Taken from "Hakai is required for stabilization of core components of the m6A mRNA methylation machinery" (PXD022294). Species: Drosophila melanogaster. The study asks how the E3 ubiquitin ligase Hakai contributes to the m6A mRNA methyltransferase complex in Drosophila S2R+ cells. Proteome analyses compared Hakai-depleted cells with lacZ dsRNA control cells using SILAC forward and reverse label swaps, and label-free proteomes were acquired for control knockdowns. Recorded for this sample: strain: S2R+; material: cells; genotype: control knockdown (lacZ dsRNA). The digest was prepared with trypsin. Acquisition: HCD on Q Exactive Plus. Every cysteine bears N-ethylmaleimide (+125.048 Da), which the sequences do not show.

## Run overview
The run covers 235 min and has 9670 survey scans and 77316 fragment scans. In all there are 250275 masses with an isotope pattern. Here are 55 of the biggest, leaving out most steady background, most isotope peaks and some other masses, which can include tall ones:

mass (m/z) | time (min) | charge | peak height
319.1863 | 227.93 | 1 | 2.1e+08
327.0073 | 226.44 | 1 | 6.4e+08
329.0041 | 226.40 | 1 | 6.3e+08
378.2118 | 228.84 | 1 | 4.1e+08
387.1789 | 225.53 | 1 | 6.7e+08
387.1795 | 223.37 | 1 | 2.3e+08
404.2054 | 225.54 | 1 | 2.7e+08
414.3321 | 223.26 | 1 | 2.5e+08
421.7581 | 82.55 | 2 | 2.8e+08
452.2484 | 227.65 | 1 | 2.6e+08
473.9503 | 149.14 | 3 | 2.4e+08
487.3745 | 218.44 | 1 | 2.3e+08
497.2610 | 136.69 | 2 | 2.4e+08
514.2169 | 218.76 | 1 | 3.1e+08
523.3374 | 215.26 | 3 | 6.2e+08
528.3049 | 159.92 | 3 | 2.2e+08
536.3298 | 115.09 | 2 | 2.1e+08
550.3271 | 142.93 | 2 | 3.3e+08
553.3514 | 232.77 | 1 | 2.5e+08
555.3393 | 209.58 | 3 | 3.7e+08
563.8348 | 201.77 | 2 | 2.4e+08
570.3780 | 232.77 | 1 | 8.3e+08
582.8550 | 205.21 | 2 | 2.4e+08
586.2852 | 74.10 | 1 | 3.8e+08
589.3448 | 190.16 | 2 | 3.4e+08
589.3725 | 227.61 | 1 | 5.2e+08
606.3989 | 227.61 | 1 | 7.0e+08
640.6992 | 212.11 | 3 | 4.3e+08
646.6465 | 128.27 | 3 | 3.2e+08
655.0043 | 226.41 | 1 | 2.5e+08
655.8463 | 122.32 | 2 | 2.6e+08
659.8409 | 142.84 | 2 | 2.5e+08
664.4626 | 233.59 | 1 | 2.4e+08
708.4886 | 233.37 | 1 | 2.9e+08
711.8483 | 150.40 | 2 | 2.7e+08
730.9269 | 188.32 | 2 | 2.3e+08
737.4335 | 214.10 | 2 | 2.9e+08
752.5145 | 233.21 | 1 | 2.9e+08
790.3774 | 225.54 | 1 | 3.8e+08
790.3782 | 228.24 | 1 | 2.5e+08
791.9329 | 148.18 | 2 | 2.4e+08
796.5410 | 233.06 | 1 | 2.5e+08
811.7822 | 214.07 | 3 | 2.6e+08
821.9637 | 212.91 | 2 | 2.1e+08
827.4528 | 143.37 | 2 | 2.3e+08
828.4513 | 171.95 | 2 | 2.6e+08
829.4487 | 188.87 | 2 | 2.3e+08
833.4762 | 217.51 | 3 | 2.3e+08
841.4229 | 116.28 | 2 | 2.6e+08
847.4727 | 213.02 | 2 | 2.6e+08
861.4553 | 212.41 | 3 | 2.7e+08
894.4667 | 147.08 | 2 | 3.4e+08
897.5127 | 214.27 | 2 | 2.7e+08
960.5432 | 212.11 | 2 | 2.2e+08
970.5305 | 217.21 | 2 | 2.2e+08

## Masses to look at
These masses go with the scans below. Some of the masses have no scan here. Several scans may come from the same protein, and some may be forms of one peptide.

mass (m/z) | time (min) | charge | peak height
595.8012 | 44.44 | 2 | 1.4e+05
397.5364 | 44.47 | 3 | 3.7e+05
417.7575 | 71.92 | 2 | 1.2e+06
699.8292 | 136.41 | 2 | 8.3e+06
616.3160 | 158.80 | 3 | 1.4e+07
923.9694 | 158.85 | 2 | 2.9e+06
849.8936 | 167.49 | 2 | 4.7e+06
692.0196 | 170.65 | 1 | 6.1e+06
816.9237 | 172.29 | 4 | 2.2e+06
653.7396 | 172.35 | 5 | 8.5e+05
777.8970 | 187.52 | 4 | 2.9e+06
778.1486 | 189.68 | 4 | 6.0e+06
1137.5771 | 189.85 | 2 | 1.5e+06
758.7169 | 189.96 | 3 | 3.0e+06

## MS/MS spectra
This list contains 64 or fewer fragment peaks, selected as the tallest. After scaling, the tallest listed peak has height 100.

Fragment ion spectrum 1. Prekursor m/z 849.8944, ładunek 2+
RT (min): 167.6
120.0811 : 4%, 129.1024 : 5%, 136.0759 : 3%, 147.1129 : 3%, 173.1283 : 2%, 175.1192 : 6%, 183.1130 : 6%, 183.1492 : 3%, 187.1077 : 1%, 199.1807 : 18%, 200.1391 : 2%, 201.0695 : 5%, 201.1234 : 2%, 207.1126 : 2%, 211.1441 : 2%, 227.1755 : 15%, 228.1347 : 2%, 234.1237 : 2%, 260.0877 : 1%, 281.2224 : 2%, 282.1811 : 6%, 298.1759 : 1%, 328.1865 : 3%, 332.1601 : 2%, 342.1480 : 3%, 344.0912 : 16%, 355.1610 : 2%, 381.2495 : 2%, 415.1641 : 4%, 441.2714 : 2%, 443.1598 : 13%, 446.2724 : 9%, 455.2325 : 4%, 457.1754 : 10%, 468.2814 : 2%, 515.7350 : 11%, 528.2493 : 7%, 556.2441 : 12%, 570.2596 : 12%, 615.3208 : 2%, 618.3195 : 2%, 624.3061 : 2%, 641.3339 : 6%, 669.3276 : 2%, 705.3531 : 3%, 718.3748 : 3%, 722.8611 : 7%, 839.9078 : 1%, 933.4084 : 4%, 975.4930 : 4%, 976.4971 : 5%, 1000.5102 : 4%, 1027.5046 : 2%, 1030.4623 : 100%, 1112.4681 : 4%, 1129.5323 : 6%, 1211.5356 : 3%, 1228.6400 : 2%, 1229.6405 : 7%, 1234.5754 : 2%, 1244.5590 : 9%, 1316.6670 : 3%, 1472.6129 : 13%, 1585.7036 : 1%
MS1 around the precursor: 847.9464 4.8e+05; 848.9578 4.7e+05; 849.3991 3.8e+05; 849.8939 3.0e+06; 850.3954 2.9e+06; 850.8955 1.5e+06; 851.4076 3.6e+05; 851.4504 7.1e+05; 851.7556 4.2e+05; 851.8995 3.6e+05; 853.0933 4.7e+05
What it could be:
1) ILCDVPCSGDGTLR: 99%
From: tRNA (cytosine(34)-C(5))-methyltransferase (Nsun2, Q9W4M9)
Fragment matches: y1 (175.1192) | a2 (199.1807) | b2 (227.1755) | int. SGD (260.0877) | int. LC (342.1480) | int. CD (344.0912) | int. CDV (443.1598) | y4 (446.2724) | b3 (455.2325) | int. LCD (457.1754) | y9^2 (515.7350) | int. LCDV (556.2441) | b4 (570.2596) | y6 (618.3195) | a5 (641.3339) | b5 (669.3276) | y7 (705.3531) | y8 (933.4084) | y9 (1030.4623) | y10 (1129.5323) | y11 (1244.5590) | y12 (1472.6129) | y13 (1585.7036)

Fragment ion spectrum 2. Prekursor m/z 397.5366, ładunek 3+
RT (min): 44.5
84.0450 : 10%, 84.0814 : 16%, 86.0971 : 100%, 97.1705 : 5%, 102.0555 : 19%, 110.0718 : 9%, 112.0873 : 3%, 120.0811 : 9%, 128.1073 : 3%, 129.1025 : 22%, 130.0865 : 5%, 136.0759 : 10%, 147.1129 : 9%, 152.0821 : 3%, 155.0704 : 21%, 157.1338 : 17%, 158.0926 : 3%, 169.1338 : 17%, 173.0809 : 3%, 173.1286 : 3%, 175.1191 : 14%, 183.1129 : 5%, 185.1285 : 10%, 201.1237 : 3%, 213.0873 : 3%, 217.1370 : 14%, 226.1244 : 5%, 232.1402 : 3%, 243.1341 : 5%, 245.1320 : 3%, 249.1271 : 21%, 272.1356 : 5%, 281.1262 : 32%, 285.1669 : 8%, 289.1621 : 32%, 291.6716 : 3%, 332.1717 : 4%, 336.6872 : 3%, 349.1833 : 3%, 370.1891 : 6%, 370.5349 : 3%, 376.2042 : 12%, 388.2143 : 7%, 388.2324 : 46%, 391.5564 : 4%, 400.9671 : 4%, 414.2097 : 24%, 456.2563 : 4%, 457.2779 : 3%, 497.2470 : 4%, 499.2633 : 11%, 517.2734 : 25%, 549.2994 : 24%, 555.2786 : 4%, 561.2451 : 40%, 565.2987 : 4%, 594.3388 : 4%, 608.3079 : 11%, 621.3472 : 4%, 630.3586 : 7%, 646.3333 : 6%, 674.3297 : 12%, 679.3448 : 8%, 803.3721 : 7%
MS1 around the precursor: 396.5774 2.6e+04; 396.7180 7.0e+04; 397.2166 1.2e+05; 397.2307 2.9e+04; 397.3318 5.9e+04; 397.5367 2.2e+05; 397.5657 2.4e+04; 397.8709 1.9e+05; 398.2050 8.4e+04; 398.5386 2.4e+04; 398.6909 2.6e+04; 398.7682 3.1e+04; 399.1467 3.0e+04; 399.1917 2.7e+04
What it could be:
1) RGAEM(ox)LEVGGR: 99%
From: tRNA (cytosine(34)-C(5))-methyltransferase (Nsun2, Q9W4M9)
Fragment matches: imm E-H2O (84.0450) | imm L/I (86.0971) | imm E (102.0555) | imm R-NH3 (112.0873) | y1-NH3 (158.0926) | y1 (175.1191) | y2 (232.1402) | int. LE (243.1341) | y3-NH3 (272.1356) | b5^2 (281.1262) | b3 (285.1669) | y3 (289.1621) | precursor-CH4SO^3 (376.2042) | y4 (388.2324) | b4 (414.2097) | b5-CH4SO (497.2470) | y5-H2O (499.2633) | y5 (517.2734) | b5 (561.2451) | y6 (630.3586) | a6 (646.3333) | b6 (674.3297) | b7 (803.3721)

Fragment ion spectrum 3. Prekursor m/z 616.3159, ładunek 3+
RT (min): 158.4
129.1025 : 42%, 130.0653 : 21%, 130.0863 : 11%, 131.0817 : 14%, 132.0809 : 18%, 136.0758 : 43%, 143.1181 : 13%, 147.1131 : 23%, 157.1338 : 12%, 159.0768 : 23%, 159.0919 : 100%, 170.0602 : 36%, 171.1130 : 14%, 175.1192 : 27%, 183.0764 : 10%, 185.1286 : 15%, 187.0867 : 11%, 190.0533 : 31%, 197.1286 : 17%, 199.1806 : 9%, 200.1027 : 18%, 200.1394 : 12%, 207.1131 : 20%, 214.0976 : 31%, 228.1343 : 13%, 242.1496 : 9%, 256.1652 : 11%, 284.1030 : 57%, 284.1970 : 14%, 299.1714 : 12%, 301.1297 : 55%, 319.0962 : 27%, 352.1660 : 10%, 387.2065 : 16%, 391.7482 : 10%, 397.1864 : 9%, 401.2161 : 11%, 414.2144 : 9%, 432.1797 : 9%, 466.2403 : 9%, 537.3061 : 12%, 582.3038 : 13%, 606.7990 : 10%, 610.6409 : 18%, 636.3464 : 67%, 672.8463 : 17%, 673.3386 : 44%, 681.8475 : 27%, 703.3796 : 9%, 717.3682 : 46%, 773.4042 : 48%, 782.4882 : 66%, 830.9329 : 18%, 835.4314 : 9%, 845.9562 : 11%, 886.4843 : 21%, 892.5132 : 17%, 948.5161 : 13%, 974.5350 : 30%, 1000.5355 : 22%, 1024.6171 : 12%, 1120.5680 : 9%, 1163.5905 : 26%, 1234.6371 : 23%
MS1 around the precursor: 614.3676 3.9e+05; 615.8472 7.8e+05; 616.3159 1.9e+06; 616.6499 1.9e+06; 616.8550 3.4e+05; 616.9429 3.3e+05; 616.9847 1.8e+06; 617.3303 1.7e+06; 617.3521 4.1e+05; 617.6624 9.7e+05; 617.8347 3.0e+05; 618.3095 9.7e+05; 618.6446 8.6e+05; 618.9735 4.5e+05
What it could be:
1) WNLAQAYNLHGIQYR: 99%
From: tRNA (cytosine(34)-C(5))-methyltransferase (Nsun2, Q9W4M9)
Fragment matches: imm Y (136.0758) | int. GI-CO (143.1181) | int. LA-CO (157.1338) | imm W (159.0919) | int. GI (171.1130) | y1 (175.1192) | int. LA (185.1286) | int. AQ (200.1027) | int. NL-CO (200.1394) | int. NL (228.1343) | int. IQ (242.1496) | b2-NH3 (284.1030) | int. NLA (299.1714) | b2 (301.1297) | y6^2 (387.2065) | b3-NH3 (397.1864) | b3 (414.2144) | y3 (466.2403) | y9^2 (582.3038) | precursor-NH3^3 (610.6409) | y5 (636.3464) | y11-NH3^2 (673.3386) | y11^2 (681.8475) | y12^2 (717.3682) | y6 (773.4042) | y14^2 (830.9329) | y7 (886.4843) | y8 (1000.5355) | y9 (1163.5905) | y10 (1234.6371)

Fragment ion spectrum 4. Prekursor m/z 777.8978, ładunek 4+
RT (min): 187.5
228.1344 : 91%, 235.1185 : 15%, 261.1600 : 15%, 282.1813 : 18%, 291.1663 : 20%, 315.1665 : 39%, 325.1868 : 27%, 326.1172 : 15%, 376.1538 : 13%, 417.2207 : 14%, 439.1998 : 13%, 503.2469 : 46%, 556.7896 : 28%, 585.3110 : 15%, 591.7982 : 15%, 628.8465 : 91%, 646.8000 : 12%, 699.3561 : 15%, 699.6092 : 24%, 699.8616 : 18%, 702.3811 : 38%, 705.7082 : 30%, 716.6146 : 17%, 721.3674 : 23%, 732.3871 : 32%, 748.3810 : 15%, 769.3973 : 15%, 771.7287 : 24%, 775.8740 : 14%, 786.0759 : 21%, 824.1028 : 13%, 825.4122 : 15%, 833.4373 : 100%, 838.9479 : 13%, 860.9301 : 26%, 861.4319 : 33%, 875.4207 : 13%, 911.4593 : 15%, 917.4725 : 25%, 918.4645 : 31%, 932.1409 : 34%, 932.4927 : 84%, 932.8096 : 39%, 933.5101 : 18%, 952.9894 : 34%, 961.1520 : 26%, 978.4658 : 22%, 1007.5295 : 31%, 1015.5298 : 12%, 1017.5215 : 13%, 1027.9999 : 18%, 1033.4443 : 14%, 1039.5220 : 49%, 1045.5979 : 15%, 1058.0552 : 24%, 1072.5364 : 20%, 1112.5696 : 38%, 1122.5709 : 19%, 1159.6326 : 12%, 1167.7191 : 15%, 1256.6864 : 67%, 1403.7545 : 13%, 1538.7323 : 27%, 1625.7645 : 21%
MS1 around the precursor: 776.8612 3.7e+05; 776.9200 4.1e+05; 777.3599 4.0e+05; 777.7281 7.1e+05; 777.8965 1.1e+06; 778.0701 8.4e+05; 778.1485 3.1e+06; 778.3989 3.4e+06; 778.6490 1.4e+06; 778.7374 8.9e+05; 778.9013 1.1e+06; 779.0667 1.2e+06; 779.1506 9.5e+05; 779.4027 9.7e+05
What it could be:
1) LNSPCLLVTNHDSSVFPNLVTTKPDGSK: 99%
From: tRNA (cytosine(34)-C(5))-methyltransferase (Nsun2, Q9W4M9)
Fragment matches: b2 (228.1344) | y3 (291.1663) | b3 (315.1665) | int. PNL (325.1868) | int. PC (326.1172) | y8^2 (417.2207) | int. PCL (439.1998) | y5 (503.2469) | y12^2 (628.8465) | y25^4 (699.3561) | y25^4 13C (699.6092) | y25^4 13C2 (699.8616) | y13^2 (702.3811) | y7 (732.3871) | y21^3 (748.3810) | y22^3 (786.0759) | y8 (833.4373) | y16^2 (838.9479) | y25^3 (932.1409) | y26^3 (961.1520) | y10 (1045.5979) | y20^2 (1072.5364) | y11 (1159.6326) | y12 (1256.6864) | y13 (1403.7545)

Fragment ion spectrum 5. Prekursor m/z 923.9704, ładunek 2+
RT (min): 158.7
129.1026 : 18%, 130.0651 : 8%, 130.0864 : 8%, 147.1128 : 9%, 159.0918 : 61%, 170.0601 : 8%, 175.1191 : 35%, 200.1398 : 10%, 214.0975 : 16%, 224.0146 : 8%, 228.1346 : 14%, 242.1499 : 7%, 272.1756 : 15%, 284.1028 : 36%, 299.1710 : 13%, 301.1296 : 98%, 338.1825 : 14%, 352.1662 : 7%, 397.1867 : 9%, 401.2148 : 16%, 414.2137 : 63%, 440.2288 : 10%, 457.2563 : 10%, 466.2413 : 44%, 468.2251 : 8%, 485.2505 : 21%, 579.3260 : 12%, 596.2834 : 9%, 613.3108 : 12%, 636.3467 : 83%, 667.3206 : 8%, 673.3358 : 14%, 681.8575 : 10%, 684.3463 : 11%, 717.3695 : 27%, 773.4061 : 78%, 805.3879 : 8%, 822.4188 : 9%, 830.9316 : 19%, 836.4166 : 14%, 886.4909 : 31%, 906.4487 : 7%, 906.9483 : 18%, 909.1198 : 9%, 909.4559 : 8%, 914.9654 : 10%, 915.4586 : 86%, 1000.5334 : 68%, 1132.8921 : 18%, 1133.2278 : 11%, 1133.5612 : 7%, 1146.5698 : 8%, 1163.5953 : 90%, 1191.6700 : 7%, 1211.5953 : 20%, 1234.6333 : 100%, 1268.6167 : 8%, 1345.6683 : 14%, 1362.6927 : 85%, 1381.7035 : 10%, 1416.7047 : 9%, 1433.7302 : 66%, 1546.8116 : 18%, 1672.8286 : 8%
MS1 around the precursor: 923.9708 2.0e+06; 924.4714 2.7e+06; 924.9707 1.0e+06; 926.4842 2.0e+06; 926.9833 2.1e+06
The same neutral mass as scan 3, at another charge and at about the same time. Shared peaks include that scan's y5, y6, y7, y8, y9, y10, y12^2 and y14^2.
What it could be:
1) WNLAQAYNLHGIQYR: 99%
From: tRNA (cytosine(34)-C(5))-methyltransferase (Nsun2, Q9W4M9)
Fragment matches: imm W (159.0918) | y1 (175.1191) | int. NL-CO (200.1398) | int. NL (228.1346) | int. IQ (242.1499) | b2-NH3 (284.1028) | int. NLA (299.1710) | b2 (301.1296) | y2 (338.1825) | b3-NH3 (397.1867) | b3 (414.2137) | a4 (457.2563) | y3 (466.2413) | b4-NH3 (468.2251) | b4 (485.2505) | y4 (579.3260) | b5-NH3 (596.2834) | b5 (613.3108) | y5 (636.3467) | b6-NH3 (667.3206) | y11-NH3^2 (673.3358) | b6 (684.3463) | y12^2 (717.3695) | y6 (773.4061) | y14-NH3^2 (822.4188) | y14^2 (830.9316) | y7 (886.4909) | precursor-H2O^2 (914.9654) | precursor-NH3^2 (915.4586) | y8 (1000.5334) | y9-NH3 (1146.5698) | y9 (1163.5953) | b10 (1211.5953) | y10 (1234.6333) | b11 (1268.6167) | y11-NH3 (1345.6683) | y11 (1362.6927) | b12 (1381.7035) | y12-NH3 (1416.7047) | y12 (1433.7302) | y13 (1546.8116) | b14 (1672.8286)

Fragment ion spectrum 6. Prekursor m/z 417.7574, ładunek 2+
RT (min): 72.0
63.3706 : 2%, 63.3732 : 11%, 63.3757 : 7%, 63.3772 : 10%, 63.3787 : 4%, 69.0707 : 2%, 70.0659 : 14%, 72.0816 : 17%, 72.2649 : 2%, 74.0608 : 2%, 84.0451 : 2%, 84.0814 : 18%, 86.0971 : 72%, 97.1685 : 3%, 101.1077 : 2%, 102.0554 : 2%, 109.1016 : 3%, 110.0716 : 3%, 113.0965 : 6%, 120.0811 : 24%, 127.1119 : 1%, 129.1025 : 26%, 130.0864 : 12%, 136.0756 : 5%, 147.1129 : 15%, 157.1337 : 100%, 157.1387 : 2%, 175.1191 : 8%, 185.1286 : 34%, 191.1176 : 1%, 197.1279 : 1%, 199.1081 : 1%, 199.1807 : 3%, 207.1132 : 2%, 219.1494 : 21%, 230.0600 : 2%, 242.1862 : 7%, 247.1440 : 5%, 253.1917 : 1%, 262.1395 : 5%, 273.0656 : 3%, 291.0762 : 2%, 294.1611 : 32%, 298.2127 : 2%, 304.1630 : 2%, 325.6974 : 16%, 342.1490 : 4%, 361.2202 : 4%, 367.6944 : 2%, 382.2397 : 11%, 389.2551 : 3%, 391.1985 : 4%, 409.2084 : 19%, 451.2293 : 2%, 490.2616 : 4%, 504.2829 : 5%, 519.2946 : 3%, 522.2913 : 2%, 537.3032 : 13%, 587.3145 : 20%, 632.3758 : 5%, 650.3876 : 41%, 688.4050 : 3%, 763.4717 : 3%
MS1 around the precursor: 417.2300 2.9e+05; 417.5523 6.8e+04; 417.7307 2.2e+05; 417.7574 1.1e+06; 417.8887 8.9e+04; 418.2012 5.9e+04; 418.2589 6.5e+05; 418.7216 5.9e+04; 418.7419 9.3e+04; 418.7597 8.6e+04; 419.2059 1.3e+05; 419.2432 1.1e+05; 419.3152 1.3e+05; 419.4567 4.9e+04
What it could be:
1) AILKFDK: 99%
From: tRNA (cytosine(34)-C(5))-methyltransferase (Nsun2, Q9W4M9)
Fragment matches: imm K-NH3 (84.0814) | imm L/I (86.0971) | imm K (101.1077) | imm F (120.0811) | y1-H2O (129.1025) | y1-NH3 (130.0864) | y1 (147.1129) | a2 (157.1337) | b2 (185.1286) | int. LK (242.1862) | y2 (262.1395) | b3 (298.2127) | y5^2 (325.6974) | y6^2 (382.2397) | int. LKF (389.2551) | y3-H2O (391.1985) | y3 (409.2084) | int. LKFD (504.2829) | y4-H2O (519.2946) | y4 (537.3032) | y5-H2O (632.3758) | y5 (650.3876) | b6 (688.4050) | y6 (763.4717)

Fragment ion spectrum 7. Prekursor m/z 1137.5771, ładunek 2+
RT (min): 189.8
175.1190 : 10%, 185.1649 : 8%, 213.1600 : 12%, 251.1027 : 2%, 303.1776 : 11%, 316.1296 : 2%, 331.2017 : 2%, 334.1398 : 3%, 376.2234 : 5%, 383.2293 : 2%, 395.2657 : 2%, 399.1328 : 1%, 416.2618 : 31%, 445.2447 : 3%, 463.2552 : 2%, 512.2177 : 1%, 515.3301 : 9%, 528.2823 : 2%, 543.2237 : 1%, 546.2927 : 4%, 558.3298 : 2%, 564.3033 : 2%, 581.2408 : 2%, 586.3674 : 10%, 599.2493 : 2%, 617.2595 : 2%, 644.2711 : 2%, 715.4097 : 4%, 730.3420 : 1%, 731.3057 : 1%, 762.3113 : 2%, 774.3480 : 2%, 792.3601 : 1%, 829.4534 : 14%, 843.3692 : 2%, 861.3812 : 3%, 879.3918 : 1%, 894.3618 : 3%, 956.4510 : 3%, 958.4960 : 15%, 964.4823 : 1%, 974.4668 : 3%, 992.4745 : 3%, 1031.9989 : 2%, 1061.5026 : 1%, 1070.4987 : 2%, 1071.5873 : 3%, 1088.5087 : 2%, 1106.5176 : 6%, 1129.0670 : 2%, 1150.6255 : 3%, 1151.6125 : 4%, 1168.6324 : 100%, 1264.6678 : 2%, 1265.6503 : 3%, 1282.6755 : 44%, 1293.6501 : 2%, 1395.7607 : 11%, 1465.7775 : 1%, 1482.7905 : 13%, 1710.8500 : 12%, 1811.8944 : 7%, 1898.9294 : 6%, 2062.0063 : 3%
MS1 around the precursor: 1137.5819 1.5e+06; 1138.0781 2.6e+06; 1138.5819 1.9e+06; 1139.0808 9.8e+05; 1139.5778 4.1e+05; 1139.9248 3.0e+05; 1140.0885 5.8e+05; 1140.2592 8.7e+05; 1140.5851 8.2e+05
What it could be:
1) LVYSTCSLNPIENEAVLQR: 99%
From: tRNA (cytosine(34)-C(5))-methyltransferase (Nsun2, Q9W4M9)
Fragment matches: y1 (175.1190) | a2 (185.1649) | b2 (213.1600) | int. YS (251.1027) | y2 (303.1776) | b3 (376.2234) | y3 (416.2618) | b4-H2O (445.2447) | b4 (463.2552) | y4 (515.3301) | int. CSLN (543.2237) | b5-H2O (546.2927) | b5 (564.3033) | y5 (586.3674) | y6 (715.4097) | b6-H2O (774.3480) | b6 (792.3601) | y7 (829.4534) | b7-H2O (861.3812) | b7 (879.3918) | y8 (958.4960) | a8 (964.4823) | b8-H2O (974.4668) | b8 (992.4745) | y9 (1071.5873) | b9-H2O (1088.5087) | b9 (1106.5176) | precursor-NH3^2 (1129.0670) | y10-H2O (1150.6255) | y10-NH3 (1151.6125) | y10 (1168.6324) | y11-H2O (1264.6678) | y11-NH3 (1265.6503) | y11 (1282.6755) | y12 (1395.7607) | y13-NH3 (1465.7775) | y13 (1482.7905) | y14 (1710.8500) | y15 (1811.8944) | y16 (1898.9294) | y17 (2062.0063)

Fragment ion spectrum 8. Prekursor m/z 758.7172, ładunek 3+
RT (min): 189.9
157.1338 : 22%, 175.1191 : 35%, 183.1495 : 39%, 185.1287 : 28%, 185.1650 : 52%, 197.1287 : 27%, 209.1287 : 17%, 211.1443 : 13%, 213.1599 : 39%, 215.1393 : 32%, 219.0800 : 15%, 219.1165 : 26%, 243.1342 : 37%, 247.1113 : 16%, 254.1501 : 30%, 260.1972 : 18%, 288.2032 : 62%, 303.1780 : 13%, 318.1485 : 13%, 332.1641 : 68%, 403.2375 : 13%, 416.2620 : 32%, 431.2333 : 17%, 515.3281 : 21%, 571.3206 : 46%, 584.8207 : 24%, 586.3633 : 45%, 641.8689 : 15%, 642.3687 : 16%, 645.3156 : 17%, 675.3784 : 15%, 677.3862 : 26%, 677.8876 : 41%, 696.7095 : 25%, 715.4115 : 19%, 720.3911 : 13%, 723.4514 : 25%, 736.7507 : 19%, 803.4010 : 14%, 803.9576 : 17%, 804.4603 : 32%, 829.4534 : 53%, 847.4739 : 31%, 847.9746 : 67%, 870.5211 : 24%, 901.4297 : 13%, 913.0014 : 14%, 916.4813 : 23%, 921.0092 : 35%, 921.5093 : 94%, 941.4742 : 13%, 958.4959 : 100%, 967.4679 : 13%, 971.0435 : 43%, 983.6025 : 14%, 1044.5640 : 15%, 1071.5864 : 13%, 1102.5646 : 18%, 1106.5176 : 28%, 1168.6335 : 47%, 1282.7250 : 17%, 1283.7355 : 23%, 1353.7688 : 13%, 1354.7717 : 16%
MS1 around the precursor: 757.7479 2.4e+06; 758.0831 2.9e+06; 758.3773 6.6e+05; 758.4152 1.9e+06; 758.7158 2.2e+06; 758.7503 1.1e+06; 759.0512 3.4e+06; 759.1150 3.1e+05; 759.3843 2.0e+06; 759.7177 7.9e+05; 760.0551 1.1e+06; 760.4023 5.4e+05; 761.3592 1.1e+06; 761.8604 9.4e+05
The same neutral mass as scan 7, in a different charge state and at about the same time. Recurring here: scan 7's y3, y4, y5, y6, y7, y8, y9 and y10.
What it could be:
1) LVYSTCSLNPIENEAVLQR: 99%
From: tRNA (cytosine(34)-C(5))-methyltransferase (Nsun2, Q9W4M9)
Fragment matches: y1 (175.1191) | a2 (185.1650) | b2 (213.1599) | y2 (303.1780) | y3 (416.2620) | y4 (515.3281) | y10^2 (584.8207) | y5 (586.3633) | y6 (715.4115) | y7 (829.4534) | y8-NH3 (941.4742) | y8 (958.4959) | y9 (1071.5864) | b9 (1106.5176) | y10 (1168.6335)

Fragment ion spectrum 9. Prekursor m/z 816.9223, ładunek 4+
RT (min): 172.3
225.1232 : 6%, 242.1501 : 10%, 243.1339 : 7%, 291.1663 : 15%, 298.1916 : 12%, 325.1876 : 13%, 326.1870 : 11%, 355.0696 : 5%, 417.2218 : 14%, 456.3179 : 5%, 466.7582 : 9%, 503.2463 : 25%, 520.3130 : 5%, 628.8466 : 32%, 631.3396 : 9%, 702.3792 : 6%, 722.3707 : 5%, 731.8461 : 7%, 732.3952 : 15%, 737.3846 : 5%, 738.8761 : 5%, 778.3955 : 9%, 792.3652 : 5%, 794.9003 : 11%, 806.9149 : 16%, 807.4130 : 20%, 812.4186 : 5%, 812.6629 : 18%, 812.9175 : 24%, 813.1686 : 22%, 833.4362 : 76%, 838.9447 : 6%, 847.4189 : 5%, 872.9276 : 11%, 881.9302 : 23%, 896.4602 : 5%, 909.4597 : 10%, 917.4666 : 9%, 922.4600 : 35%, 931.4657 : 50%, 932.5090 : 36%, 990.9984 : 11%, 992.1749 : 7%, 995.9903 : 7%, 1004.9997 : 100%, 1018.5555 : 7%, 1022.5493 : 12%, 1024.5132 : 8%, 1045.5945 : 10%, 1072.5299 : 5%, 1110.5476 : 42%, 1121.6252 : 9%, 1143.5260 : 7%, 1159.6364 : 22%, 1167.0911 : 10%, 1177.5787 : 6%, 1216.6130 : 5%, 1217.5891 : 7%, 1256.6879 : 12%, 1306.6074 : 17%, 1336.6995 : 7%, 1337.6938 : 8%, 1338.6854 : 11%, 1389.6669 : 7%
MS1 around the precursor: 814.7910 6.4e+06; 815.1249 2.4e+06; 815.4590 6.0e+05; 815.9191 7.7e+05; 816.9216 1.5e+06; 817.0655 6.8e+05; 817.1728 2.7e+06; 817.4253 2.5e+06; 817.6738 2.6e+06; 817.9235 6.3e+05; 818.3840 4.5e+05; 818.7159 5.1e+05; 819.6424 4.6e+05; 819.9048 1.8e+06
Compared with scan 4, this peptide measures about 156.10 Da heavier. Shared peaks include that scan's y8^2, y10, y11, y12, y12^2, y13^2, y16^2 and y20^2.
What it could be:
1) RLNSPCLLVTNHDSSVFPNLVTTKPDGSK: 99%
From: tRNA (cytosine(34)-C(5))-methyltransferase (Nsun2, Q9W4M9)
Fragment matches: y3 (291.1663) | int. PNL (325.1876) | y8^2 (417.2218) | y9^2 (466.7582) | y5 (503.2463) | y12^2 (628.8466) | y6 (631.3396) | y13^2 (702.3792) | y7 (732.3952) | b12^2 (737.3846) | b20^3 (778.3955) | b13^2 (794.9003) | precursor-H2O^4 (812.4186) | precursor-NH3^4 (812.6629) | precursor-NH3^4 13C (812.9175) | precursor-NH3^4 13C2 (813.1686) | y8 (833.4362) | y16^2 (838.9447) | b15-H2O^2 (872.9276) | b15^2 (881.9302) | y17^2 (896.4602) | b7 (909.4597) | b16-H2O^2 (922.4600) | b16^2 (931.4657) | y9 (932.5090) | b26^3 (992.1749) | b17-H2O^2 (995.9903) | b17^2 (1004.9997) | b8 (1022.5493) | y10 (1045.5945) | y20^2 (1072.5299) | b19^2 (1110.5476) | b9 (1121.6252) | y11 (1159.6364) | b20^2 (1167.0911) | b21^2 (1216.6130) | y12 (1256.6879) | b11 (1336.6995) | b11 13C (1337.6938)

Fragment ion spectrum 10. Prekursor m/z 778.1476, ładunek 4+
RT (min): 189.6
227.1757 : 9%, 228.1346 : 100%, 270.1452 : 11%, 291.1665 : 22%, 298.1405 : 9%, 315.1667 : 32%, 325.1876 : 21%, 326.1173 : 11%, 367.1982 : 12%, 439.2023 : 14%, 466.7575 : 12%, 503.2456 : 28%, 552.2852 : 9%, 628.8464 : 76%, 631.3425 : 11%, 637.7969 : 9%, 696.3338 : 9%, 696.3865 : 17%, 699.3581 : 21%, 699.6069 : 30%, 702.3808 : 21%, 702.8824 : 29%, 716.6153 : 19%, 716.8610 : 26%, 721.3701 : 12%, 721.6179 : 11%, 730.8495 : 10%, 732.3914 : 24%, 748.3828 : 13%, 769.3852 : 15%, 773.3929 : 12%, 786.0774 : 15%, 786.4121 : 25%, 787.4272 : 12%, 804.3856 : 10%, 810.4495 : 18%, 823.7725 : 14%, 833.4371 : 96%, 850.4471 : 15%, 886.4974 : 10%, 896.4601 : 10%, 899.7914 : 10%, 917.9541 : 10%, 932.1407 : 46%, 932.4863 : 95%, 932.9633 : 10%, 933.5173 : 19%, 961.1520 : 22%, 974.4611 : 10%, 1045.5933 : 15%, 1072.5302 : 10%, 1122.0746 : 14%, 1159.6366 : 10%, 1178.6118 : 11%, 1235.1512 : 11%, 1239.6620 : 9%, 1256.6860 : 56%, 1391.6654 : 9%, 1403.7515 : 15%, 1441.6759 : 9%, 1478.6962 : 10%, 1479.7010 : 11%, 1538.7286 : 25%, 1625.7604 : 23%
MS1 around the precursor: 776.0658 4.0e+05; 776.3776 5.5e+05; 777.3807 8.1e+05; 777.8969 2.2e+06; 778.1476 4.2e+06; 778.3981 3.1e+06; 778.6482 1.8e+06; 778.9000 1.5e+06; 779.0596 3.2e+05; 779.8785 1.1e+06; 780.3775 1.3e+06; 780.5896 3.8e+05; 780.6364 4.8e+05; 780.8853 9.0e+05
What it could be:
1) LNSPCLLVTNHDSSVFPNLVTTKPDGSK as its M+1 isotope: 99%
From: tRNA (cytosine(34)-C(5))-methyltransferase (Nsun2, Q9W4M9)
Fragment matches: int. LL (227.1757) | b2 (228.1346) | y3 (291.1665) | b3-NH3 (298.1405) | b3 (315.1667) | int. PNL (325.1876) | int. PC (326.1173) | int. PCL (439.2023) | y9^2 (466.7575) | y5 (503.2456) | int. PCLL (552.2852) | y12^2 (628.8464) | y6 (631.3425) | y25^4 (699.3581) | y25^4 13C (699.6069) | y13^2 (702.3808) | y13^2 13C (702.8824) | y7 (732.3914) | y21^3 (748.3828) | precursor-H2O^4 (773.3929) | y22^3 (786.0774) | y22^3 13C (786.4121) | y23^3 (823.7725) | y8 (833.4371) | y17^2 (896.4601) | y24^3 (899.7914) | y25^3 (932.1407) | y26^3 (961.1520) | y10 (1045.5933) | y20^2 (1072.5302) | y21^2 (1122.0746) | y11 (1159.6366) | y22^2 (1178.6118) | y23^2 (1235.1512) | y12-NH3 (1239.6620) | y12 (1256.6860) | y13 (1403.7515)

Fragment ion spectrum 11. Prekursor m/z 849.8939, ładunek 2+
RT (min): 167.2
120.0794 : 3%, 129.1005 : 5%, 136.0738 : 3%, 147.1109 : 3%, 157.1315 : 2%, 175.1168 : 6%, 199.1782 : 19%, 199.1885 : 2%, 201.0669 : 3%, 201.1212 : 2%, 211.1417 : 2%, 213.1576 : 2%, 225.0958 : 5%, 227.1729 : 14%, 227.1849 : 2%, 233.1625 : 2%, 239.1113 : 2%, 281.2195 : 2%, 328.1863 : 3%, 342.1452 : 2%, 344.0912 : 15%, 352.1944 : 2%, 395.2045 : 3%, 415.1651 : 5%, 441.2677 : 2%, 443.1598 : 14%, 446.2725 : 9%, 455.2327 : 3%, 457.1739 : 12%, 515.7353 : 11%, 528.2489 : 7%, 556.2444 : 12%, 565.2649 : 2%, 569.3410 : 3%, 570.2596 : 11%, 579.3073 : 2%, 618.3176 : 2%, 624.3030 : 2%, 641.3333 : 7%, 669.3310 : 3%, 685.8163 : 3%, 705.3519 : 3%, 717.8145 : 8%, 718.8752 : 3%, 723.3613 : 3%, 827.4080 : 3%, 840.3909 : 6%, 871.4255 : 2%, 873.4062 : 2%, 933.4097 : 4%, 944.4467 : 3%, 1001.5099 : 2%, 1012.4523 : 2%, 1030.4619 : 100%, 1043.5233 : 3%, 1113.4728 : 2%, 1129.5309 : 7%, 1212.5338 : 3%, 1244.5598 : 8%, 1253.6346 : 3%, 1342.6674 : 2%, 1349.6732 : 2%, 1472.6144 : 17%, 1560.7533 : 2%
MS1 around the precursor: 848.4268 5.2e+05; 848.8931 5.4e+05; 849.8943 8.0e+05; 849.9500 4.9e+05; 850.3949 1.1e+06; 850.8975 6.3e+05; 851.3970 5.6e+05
The same precursor as scan 1 and at about the same time. Recurring here: that scan's y6, y7, y8, y9, y9^2, y10, y11 and y12.
What it could be:
1) ILCDVPCSGDGTLR: 99%
From: tRNA (cytosine(34)-C(5))-methyltransferase (Nsun2, Q9W4M9)
Fragment matches: y1 (175.1168) | a2 (199.1782) | b2 (227.1729) | int. CD (344.0912) | int. CDV (443.1598) | y4 (446.2725) | b3 (455.2327) | int. LCD (457.1739) | y9^2 (515.7353) | int. LCDV (556.2444) | y10^2 (565.2649) | b4 (570.2596) | y6 (618.3176) | a5 (641.3333) | b5 (669.3310) | y7 (705.3519) | y8 (933.4097) | y9-H2O (1012.4523) | y9 (1030.4619) | y10 (1129.5309) | y11 (1244.5598) | y12 (1472.6144)

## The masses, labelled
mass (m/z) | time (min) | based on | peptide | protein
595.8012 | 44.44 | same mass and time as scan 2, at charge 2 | RGAEM(ox)LEVGGR | Nsun2
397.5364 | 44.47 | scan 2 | RGAEM(ox)LEVGGR | Nsun2
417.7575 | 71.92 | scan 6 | AILKFDK | Nsun2
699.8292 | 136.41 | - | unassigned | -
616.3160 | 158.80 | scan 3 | WNLAQAYNLHGIQYR | Nsun2
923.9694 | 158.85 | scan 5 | WNLAQAYNLHGIQYR | Nsun2
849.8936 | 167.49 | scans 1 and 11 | ILCDVPCSGDGTLR | Nsun2
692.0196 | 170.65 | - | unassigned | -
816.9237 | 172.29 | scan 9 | RLNSPCLLVTNHDSSVFPNLVTTKPDGSK | Nsun2
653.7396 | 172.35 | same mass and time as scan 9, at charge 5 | RLNSPCLLVTNHDSSVFPNLVTTKPDGSK | Nsun2
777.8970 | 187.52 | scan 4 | LNSPCLLVTNHDSSVFPNLVTTKPDGSK | Nsun2
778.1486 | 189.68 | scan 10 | LNSPCLLVTNHDSSVFPNLVTTKPDGSK as its M+1 isotope | Nsun2
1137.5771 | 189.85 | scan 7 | LVYSTCSLNPIENEAVLQR | Nsun2
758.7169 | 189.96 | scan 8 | LVYSTCSLNPIENEAVLQR | Nsun2

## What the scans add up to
- Scans 1, 2, 3, 4, 5, 6, 7, 8, 9, 10 and 11: 7 peptides of tRNA (cytosine(34)-C(5))-methyltransferase (Nsun2, Q9W4M9). These scans cover residues 231-280, 289-303 and 307-336 of its 746 residues.